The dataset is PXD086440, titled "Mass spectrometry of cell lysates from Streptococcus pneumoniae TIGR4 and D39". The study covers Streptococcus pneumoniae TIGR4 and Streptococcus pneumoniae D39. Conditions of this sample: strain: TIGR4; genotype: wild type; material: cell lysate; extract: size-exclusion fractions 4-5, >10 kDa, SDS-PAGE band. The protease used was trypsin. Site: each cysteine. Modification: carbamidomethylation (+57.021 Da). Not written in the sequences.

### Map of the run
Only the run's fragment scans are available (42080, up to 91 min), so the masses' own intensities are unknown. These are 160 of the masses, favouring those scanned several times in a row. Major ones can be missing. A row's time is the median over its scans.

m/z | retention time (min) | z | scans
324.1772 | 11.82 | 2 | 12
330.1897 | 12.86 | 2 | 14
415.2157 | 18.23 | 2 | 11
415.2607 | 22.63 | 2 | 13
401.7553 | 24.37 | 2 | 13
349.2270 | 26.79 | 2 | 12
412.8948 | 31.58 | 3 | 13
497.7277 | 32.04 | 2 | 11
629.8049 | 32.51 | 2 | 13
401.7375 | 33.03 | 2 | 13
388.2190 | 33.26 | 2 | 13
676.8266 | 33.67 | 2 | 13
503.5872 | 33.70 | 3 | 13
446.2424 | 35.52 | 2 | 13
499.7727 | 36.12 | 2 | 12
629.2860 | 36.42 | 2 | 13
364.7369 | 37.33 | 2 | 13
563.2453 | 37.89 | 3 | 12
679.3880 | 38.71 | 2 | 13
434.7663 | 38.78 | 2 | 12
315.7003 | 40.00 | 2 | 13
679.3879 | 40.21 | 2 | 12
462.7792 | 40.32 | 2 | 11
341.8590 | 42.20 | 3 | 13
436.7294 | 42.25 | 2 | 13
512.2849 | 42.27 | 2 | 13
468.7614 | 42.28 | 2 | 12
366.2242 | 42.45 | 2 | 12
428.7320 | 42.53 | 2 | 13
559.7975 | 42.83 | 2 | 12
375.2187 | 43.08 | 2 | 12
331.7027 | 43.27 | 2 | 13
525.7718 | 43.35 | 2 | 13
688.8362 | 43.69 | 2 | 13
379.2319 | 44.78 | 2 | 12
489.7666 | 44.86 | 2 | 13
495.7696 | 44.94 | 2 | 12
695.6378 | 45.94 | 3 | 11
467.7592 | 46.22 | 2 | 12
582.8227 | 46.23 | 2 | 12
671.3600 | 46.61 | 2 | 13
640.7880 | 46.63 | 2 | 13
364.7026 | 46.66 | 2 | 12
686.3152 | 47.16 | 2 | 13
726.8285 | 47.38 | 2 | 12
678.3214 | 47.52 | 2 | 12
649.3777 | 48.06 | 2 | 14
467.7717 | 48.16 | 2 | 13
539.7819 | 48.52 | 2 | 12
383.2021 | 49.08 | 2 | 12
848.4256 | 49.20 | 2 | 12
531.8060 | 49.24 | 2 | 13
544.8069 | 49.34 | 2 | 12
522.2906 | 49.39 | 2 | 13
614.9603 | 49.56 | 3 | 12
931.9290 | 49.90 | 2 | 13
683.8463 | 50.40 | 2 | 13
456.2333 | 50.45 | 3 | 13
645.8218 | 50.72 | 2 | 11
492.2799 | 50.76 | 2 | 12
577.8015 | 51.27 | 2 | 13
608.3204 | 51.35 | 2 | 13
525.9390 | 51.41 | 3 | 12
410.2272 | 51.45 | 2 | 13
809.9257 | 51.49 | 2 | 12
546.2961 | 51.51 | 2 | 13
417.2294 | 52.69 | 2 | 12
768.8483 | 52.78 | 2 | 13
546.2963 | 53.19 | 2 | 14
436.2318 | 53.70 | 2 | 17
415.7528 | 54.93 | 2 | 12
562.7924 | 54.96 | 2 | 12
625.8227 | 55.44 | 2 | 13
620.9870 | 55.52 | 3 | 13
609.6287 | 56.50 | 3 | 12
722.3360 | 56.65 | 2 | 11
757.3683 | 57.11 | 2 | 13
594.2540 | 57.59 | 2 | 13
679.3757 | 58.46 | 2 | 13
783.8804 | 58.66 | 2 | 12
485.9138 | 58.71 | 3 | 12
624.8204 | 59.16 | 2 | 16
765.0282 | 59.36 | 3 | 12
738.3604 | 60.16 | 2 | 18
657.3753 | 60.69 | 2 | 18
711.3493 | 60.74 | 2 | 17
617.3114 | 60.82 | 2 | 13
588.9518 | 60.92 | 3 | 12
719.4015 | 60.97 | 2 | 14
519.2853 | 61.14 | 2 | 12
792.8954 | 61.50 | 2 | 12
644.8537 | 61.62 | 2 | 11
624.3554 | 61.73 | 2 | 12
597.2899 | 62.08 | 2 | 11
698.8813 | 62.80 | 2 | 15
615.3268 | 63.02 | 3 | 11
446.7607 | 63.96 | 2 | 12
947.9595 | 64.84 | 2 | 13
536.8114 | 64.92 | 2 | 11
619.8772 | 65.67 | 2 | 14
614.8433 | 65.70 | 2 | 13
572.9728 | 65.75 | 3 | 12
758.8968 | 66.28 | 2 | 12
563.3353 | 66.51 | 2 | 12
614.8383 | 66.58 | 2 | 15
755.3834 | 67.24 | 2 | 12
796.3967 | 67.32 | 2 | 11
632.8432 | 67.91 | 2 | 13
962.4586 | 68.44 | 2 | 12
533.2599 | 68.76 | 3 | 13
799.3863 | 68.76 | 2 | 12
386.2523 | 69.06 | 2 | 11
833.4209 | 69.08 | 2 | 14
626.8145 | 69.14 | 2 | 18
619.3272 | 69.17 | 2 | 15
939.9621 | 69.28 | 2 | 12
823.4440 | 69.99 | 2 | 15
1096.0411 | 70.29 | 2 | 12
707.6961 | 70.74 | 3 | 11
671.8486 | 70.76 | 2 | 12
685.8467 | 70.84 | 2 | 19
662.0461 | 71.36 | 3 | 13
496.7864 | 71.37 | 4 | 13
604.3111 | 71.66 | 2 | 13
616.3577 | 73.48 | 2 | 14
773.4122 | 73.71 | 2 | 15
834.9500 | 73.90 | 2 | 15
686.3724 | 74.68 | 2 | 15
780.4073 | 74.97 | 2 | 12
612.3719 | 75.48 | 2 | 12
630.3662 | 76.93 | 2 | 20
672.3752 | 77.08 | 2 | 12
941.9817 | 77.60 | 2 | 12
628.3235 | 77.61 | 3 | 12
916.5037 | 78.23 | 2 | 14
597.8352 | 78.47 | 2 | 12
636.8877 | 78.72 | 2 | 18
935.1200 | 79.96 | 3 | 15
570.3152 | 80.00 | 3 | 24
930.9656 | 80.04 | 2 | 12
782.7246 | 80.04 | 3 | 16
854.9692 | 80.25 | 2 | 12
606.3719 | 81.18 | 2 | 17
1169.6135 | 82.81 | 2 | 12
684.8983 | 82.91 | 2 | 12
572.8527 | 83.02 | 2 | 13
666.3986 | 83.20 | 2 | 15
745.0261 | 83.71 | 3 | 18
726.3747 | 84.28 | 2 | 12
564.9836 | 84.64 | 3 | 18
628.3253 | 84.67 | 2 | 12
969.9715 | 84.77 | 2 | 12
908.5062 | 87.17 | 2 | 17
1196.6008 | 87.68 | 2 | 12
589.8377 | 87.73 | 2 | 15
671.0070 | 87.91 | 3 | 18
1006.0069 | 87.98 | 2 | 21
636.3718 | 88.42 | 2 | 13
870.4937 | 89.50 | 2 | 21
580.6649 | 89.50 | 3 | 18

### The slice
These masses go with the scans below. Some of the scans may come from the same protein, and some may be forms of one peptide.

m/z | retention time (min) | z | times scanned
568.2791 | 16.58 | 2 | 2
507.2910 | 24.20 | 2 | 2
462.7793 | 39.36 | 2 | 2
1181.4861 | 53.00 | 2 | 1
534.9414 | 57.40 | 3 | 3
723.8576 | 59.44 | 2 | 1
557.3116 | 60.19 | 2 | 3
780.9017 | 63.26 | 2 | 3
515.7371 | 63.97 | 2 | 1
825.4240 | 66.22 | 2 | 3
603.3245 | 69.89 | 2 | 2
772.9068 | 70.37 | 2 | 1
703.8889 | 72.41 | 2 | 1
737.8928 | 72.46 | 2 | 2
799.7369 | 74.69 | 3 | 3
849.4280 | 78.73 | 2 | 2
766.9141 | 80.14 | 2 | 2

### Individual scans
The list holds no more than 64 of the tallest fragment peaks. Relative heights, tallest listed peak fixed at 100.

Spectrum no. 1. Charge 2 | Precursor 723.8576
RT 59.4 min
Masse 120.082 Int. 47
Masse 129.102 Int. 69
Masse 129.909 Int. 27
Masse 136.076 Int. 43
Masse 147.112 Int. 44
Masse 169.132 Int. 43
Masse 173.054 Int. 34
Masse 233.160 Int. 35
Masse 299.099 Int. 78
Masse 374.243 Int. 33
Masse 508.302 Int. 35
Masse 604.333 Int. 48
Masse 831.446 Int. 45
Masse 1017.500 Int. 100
Fragment matches:
147.112	y1
374.243	y3
604.333	y5
831.446	y7
173.054	b2
129.102	y1-H2O
299.099	b4-H2O
Best candidate: GDGSIGENITENLK
Confidence: probable

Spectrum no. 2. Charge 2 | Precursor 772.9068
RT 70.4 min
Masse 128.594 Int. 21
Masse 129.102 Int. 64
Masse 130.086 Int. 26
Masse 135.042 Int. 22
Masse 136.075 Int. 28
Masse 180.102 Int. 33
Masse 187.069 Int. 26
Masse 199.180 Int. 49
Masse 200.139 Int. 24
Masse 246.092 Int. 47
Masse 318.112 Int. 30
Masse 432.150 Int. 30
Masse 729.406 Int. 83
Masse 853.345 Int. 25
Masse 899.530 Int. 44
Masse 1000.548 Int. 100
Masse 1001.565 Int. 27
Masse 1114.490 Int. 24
Fragment matches:
729.406	y7
899.530	y9
1000.548	y10
187.069	b2
318.112	b3
432.150	b4
129.102	y1-H2O
130.086	y1-NH3
Best candidate: DAMNITGLGPSIVEK
Confidence: probable

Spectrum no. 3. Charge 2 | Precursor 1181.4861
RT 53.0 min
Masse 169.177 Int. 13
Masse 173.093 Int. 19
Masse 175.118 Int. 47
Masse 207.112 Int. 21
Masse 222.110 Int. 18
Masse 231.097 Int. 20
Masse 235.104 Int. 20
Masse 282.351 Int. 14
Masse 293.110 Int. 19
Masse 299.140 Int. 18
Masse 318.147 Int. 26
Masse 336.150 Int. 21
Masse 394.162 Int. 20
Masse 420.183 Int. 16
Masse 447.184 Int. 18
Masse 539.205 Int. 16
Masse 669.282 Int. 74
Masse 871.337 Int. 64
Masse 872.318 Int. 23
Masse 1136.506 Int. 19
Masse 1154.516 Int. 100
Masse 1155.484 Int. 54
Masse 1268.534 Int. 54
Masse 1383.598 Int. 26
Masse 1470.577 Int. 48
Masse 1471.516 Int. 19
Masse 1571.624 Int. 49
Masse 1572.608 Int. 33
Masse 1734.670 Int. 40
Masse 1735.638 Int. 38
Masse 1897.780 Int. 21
Fragment matches:
175.118	y1
669.282	y5
871.337	y7
1154.516	y10
1268.534	y11
1470.577	y13
1571.624	y14
1734.670	y15
1897.780	y16
235.104	b2
336.150	b3
1136.506	y10-H2O
318.147	b3-H2O
447.184	b4-H2O
207.112	a2
173.093	internal-AT
231.097	internal-TE
293.110	internal-EY
394.162	internal-TEY
Best candidate: YATEYYTSDNPSVSDSEYDR
Confidence: secure

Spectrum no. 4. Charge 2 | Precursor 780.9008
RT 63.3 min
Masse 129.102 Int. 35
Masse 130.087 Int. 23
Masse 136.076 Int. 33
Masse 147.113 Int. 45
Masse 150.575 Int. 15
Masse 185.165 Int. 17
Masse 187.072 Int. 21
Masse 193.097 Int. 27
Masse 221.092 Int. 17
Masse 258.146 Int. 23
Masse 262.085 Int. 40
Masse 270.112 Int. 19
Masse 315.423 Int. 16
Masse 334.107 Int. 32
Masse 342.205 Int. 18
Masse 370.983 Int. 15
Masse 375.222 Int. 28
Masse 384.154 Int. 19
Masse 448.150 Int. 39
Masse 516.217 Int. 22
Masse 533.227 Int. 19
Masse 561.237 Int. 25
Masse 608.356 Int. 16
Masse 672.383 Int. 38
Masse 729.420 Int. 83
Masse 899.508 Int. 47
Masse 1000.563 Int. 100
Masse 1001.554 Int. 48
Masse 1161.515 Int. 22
Relative to scan 2, the neutral mass is about 15.99 Da heavier. Recurring here: that scan's b2, y7 and y10. Shifted by that mass: that scan's b3 to 334.107.
Fragment matches:
147.113	y1
375.222	y3
672.383	y6
729.420	y7
899.508	y9
1000.563	y10
187.072	b2
334.107	b3
448.150	b4
561.237	b5
129.102	y1-H2O
130.087	y1-NH3
258.146	y2-H2O
384.154	b4-CH4SO
262.085	internal-M(ox)N
342.205	internal-IVE
Best candidate: DAM(ox)NITGLGPSIVEK
Confidence: secure

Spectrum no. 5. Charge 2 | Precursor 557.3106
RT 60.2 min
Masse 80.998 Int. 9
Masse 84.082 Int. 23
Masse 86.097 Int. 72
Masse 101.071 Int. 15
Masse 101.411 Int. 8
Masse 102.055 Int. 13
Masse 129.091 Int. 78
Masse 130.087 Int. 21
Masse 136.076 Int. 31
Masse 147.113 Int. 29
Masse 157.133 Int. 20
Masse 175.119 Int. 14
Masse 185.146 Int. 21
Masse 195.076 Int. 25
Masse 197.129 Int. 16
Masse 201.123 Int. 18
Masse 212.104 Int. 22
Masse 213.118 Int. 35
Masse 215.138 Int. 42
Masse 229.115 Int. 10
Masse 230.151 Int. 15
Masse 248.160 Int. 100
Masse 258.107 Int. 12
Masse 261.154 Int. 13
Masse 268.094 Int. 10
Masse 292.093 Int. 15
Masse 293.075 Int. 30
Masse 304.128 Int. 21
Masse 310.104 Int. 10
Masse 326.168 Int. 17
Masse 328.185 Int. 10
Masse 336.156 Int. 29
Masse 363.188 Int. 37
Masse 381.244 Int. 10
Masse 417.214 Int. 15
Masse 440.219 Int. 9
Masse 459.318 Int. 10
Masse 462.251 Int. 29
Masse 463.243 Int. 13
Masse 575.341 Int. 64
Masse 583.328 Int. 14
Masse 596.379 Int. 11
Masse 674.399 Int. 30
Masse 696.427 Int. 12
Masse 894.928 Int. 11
Fragment matches:
147.113	y1
248.160	y2
363.188	y3
462.251	y4
575.341	y5
674.399	y6
212.104	b2
440.219	b4
130.087	y1-NH3
230.151	y2-H2O
195.076	b2-NH3
310.104	b3-NH3
328.185	internal-DLV
84.082	imm(K-NH3)
86.097	imm(L/I)
Best candidate: NPDLVLVDTK
Confidence: secure

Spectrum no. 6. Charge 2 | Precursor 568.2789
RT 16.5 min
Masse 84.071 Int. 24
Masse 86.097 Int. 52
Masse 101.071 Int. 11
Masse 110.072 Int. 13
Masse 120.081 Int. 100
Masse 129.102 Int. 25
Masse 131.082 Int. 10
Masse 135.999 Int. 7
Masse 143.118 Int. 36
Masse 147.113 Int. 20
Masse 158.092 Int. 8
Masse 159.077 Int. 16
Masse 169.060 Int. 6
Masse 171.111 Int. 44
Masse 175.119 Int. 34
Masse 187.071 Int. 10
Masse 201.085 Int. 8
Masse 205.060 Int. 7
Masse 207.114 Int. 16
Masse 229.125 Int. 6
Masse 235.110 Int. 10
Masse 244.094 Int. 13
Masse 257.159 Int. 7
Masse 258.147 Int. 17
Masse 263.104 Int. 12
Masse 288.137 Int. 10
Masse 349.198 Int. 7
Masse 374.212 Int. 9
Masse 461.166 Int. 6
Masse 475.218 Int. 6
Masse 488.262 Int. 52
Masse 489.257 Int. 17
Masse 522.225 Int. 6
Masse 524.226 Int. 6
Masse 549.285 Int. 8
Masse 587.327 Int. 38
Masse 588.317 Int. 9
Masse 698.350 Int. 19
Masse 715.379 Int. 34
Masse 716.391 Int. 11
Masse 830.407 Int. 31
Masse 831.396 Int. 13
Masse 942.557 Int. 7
Fragment matches:
175.119	y1
374.212	y3
488.262	y4
587.327	y5
715.379	y6
830.407	y7
159.077	b2
158.092	y1-NH3
698.350	y6-NH3
288.137	b3-H2O
131.082	a2
207.114	internal-SF-CO
235.110	internal-SF
244.094	internal-DQ
263.104	internal-FD
101.071	imm(Q)
120.081	imm(F)
Best candidate: ASFDQVNQAR
Confidence: secure

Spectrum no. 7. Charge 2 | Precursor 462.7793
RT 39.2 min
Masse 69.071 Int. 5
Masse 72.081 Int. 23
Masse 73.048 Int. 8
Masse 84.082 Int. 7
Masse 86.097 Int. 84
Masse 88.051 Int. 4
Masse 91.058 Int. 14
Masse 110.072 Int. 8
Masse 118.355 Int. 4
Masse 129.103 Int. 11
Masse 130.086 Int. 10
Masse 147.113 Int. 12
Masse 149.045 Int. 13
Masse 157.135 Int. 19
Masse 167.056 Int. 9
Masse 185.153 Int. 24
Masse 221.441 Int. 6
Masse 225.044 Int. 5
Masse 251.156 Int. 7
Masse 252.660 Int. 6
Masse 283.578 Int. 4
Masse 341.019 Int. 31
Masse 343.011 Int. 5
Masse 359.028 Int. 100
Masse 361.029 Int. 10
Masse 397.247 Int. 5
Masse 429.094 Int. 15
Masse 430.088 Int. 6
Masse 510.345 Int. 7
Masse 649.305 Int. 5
Fragment matches: no assignments
Best candidate: unidentified

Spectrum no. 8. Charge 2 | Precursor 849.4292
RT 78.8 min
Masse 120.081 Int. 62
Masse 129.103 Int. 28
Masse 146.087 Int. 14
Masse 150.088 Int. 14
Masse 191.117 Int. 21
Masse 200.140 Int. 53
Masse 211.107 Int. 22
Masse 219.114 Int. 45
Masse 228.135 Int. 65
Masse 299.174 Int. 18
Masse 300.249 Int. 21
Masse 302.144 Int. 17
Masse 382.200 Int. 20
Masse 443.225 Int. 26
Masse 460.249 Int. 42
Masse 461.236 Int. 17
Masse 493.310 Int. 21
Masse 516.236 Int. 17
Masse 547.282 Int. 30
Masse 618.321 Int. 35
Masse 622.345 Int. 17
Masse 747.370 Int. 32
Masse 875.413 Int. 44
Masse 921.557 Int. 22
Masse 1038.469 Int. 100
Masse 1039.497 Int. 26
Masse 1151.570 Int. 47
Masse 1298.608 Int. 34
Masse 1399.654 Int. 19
Fragment matches:
460.249	y4
618.321	y6
747.370	y7
875.413	y8
1038.469	y9
228.135	b2
299.174	b3
547.282	b5
1151.570	b10
443.225	y4-NH3
211.107	b2-NH3
200.140	a2
120.081	imm(F)
Best candidate: NLATFLYQEASPSTR
Confidence: secure

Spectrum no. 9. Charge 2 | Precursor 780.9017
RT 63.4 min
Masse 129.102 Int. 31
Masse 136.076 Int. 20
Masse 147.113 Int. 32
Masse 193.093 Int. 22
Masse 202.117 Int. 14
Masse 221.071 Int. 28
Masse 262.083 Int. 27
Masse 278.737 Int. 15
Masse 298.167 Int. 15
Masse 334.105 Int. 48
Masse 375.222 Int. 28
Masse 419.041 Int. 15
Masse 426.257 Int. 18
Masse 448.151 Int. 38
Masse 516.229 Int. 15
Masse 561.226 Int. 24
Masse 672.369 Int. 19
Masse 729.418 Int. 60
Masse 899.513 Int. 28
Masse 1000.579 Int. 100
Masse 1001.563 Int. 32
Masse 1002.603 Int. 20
Same precursor as scan 4 and at about the same time. The peaks in common include scan 4's b3, b4, b5, y1, y3, y7, y9 and y10.
Fragment matches:
147.113	y1
375.222	y3
729.418	y7
899.513	y9
1000.579	y10
334.105	b3
448.151	b4
561.226	b5
129.102	y1-H2O
262.083	internal-M(ox)N
Best candidate: DAM(ox)NITGLGPSIVEK
Confidence: secure

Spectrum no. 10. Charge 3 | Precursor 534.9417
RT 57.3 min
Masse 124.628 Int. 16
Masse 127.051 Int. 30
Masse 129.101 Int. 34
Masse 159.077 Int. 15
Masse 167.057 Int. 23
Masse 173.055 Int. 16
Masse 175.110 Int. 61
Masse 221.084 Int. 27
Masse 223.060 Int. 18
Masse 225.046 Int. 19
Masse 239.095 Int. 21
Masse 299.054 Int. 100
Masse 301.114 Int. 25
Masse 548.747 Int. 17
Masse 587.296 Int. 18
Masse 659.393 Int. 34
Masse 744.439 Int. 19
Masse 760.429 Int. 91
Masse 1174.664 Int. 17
Fragment matches:
659.393	y5
760.429	y6
173.055	b2
301.114	internal-GEN
Best candidate: GDGSIGENITENLKR
Confidence: uncertain

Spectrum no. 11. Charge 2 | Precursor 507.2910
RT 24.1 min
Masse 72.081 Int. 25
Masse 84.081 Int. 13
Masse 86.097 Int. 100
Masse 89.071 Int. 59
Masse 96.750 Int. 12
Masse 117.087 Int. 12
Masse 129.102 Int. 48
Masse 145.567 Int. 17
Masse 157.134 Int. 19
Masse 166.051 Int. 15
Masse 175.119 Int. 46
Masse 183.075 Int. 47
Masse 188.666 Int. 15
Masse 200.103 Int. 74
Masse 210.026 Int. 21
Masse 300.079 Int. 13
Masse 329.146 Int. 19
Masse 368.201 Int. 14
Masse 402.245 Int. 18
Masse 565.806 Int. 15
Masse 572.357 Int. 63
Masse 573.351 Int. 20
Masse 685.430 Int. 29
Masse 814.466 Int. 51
Fragment matches:
175.119	y1
402.245	y3
572.357	y5
685.430	y6
814.466	y7
200.103	b2
329.146	b3
183.075	b2-NH3
72.081	imm(V)
86.097	imm(L/I)
Best candidate: AQELGIQVR
Confidence: secure

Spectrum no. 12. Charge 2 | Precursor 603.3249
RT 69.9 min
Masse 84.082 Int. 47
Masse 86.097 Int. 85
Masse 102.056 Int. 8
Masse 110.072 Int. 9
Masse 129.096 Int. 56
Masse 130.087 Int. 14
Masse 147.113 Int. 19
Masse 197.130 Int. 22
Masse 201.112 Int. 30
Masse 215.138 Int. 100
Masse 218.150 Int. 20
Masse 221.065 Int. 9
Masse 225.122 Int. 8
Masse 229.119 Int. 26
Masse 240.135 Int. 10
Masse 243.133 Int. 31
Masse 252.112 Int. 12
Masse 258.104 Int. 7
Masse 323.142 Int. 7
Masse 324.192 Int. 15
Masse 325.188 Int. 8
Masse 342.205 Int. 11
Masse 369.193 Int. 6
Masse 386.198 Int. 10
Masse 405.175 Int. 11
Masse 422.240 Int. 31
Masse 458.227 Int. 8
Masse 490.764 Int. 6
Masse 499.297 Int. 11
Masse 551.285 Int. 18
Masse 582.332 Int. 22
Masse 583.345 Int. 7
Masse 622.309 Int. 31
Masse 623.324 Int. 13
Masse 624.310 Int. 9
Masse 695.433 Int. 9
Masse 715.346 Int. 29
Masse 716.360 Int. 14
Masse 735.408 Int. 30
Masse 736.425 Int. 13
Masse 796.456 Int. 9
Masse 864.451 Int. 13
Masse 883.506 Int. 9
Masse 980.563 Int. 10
Fragment matches:
147.113	y1
218.150	y2
422.240	y4
551.285	y5
622.309	y6
735.408	y7
864.451	y8
243.133	b2
342.205	b3
130.087	y1-NH3
225.122	b2-H2O
324.192	b3-H2O
102.056	a1
215.138	a2
229.119	internal-VE
405.175	internal-AEGF
84.082	imm(K-NH3)
86.097	imm(L/I)
Best candidate: EIVELAEGFAK
Confidence: secure

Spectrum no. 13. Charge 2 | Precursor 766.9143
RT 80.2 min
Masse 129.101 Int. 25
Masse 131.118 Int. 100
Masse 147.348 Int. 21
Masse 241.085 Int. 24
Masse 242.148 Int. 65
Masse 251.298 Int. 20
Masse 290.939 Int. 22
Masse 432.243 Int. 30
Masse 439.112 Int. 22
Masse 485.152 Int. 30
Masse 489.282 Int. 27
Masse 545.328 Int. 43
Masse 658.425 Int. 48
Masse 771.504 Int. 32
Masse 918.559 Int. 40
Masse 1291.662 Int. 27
Fragment matches:
432.243	y4
545.328	y5
658.425	y6
771.504	y7
918.559	y8
1291.662	y11
242.148	b2
129.101	y1-H2O
Best candidate: LQEEDFLLLEGVK
Confidence: secure

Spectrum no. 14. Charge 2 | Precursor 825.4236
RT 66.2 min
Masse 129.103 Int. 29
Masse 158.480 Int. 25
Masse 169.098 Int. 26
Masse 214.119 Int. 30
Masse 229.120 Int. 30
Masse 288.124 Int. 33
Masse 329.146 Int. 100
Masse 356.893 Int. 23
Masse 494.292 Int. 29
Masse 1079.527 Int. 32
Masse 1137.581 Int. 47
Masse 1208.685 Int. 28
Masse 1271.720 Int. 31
Fragment matches:
494.292	y4
1137.581	y10
214.119	b2
329.146	b3
129.103	y1-H2O
229.120	internal-DL
Best candidate: VNDLASQEELGFTVK
Confidence: probable

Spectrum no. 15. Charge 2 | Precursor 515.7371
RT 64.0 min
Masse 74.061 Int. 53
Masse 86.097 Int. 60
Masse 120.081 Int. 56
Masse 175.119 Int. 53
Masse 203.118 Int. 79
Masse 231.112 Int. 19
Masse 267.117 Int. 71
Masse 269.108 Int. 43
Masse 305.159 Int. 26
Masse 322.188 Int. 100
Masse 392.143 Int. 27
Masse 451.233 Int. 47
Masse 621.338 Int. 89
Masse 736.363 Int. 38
Fragment matches:
175.119	y1
322.188	y2
451.233	y3
621.338	y5
736.363	y6
305.159	y2-NH3
231.112	b2-CH4SO
267.117	a2
86.097	imm(L/I)
120.081	imm(F)
Best candidate: M(ox)FDGIEFR
Confidence: secure

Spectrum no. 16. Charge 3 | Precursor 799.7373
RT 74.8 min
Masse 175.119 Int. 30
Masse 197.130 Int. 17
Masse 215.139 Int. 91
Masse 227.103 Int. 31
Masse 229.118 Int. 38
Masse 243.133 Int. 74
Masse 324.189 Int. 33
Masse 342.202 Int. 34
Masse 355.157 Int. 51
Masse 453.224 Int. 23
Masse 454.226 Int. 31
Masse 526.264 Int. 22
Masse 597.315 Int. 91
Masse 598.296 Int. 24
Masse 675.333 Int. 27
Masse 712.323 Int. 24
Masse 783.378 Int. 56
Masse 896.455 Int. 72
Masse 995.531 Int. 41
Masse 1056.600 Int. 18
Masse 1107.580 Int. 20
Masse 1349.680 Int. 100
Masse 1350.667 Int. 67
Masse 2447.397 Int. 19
Fragment matches:
175.119	y1
597.315	y5
712.323	y6
783.378	y7
896.455	y8
995.531	y9
1349.680	y12
675.333	y12++
243.133	b2
342.202	b3
324.189	b3-H2O
215.139	a2
227.103	internal-PE
229.118	internal-VE
454.226	internal-PEQV
Best candidate: ELVELETAYPEQVLADSPTHR
Confidence: probable

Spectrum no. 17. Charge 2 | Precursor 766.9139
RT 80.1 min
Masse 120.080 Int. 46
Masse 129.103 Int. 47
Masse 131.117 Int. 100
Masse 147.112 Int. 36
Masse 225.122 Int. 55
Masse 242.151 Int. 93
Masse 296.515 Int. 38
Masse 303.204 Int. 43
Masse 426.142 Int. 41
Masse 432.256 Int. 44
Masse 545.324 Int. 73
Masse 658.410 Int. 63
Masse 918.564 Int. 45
Same precursor as scan 13 and at about the same time. Shared peaks include that scan's b2, y5, y6 and y8.
Fragment matches:
147.112	y1
303.204	y3
545.324	y5
658.410	y6
918.564	y8
242.151	b2
129.103	y1-H2O
225.122	b2-NH3
120.080	imm(F)
Best candidate: LQEEDFLLLEGVK
Confidence: secure

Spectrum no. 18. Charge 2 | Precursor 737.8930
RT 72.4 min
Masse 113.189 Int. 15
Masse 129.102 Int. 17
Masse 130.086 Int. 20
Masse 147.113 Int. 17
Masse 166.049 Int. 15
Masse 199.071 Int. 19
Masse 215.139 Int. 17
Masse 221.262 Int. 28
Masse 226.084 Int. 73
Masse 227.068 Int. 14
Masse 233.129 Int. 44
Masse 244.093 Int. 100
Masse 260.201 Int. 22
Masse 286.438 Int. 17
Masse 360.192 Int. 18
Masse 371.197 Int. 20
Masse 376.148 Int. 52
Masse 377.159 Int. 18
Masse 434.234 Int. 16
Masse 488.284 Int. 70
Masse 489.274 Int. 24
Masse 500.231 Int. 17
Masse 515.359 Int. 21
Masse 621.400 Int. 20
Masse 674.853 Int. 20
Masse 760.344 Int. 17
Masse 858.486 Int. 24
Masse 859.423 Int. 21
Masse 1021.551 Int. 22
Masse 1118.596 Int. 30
Fragment matches:
147.113	y1
260.201	y2
515.359	y5
858.486	y8
1021.551	y9
1118.596	y10
244.093	b2
129.102	y1-H2O
130.086	y1-NH3
226.084	b2-H2O
227.068	b2-NH3
376.148	internal-PYD
Best candidate: ENLPYDIDGVVIK
Confidence: secure

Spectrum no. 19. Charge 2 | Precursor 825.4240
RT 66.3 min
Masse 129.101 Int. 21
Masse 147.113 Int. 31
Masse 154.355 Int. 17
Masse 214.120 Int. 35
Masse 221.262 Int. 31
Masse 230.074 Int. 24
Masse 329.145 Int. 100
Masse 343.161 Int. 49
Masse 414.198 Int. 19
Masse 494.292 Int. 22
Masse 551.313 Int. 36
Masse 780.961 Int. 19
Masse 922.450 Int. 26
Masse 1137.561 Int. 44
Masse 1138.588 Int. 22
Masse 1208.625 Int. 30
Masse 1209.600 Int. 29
The same precursor as scan 14 and at about the same time. Shared peaks include that scan's b2, b3, y4 and y10.
Fragment matches:
147.113	y1
494.292	y4
551.313	y5
1137.561	y10
1208.625	y11
214.120	b2
329.145	b3
129.101	y1-H2O
343.161	internal-NDL
414.198	internal-NDLA
Best candidate: VNDLASQEELGFTVK
Confidence: secure

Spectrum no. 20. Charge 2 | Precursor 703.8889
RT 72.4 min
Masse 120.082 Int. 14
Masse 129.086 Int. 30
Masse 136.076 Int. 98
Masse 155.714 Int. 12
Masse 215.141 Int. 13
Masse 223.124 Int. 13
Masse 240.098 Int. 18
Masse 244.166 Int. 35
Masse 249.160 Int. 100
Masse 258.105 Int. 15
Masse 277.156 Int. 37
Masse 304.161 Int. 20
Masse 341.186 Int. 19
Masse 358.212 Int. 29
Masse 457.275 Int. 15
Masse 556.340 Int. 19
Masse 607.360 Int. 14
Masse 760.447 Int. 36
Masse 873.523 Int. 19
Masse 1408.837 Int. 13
Fragment matches:
244.166	y2
358.212	y3
457.275	y4
556.340	y5
760.447	y7
873.523	y8
277.156	b2
341.186	y3-NH3
249.160	a2
120.082	imm(F)
136.076	imm(Y)
Best candidate: YLEQLGFVVNPK
Confidence: secure

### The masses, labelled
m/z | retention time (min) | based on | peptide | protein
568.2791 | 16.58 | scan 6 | ASFDQVNQAR | ligA
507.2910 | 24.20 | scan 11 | AQELGIQVR | ligA
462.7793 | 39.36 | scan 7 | not assigned | -
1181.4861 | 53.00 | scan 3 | YATEYYTSDNPSVSDSEYDR | ligA
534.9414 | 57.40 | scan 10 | GDGSIGENITENLKR (uncertain) | ligA, if the peptide is right
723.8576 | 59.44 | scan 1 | GDGSIGENITENLK | ligA
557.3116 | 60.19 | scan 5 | NPDLVLVDTK | gldA
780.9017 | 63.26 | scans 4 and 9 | DAM(ox)NITGLGPSIVEK | ligA
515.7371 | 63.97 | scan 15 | M(ox)FDGIEFR | arcB
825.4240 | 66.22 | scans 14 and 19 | VNDLASQEELGFTVK | ligA
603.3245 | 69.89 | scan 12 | EIVELAEGFAK | arcB
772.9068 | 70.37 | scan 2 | DAMNITGLGPSIVEK | ligA
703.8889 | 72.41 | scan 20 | YLEQLGFVVNPK | ligA
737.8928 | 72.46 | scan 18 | ENLPYDIDGVVIK | ligA
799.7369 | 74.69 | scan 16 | ELVELETAYPEQVLADSPTHR | ligA
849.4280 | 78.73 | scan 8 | NLATFLYQEASPSTR | ligA
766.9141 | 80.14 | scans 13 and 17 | LQEEDFLLLEGVK | ligA

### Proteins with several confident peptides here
- Scans 1, 2, 3, 4, 6, 8, 9, 11, 13, 14, 16, 17, 18, 19 and 20: 11 peptides of DNA ligase (ligA, Q97QT2). These scans cover residues 15-34, 38-58, 131-144, 170-179, 210-224, 233-244, 266-293, 433-447, 463-475 and 636-644 of its 652 residues. Scan 10 may belong here too.
- Scans 12 and 15: 2 peptides of Ornithine carbamoyltransferase (arcB, Q04I25). These scans cover residues 102-109 and 197-207 of its 338 residues.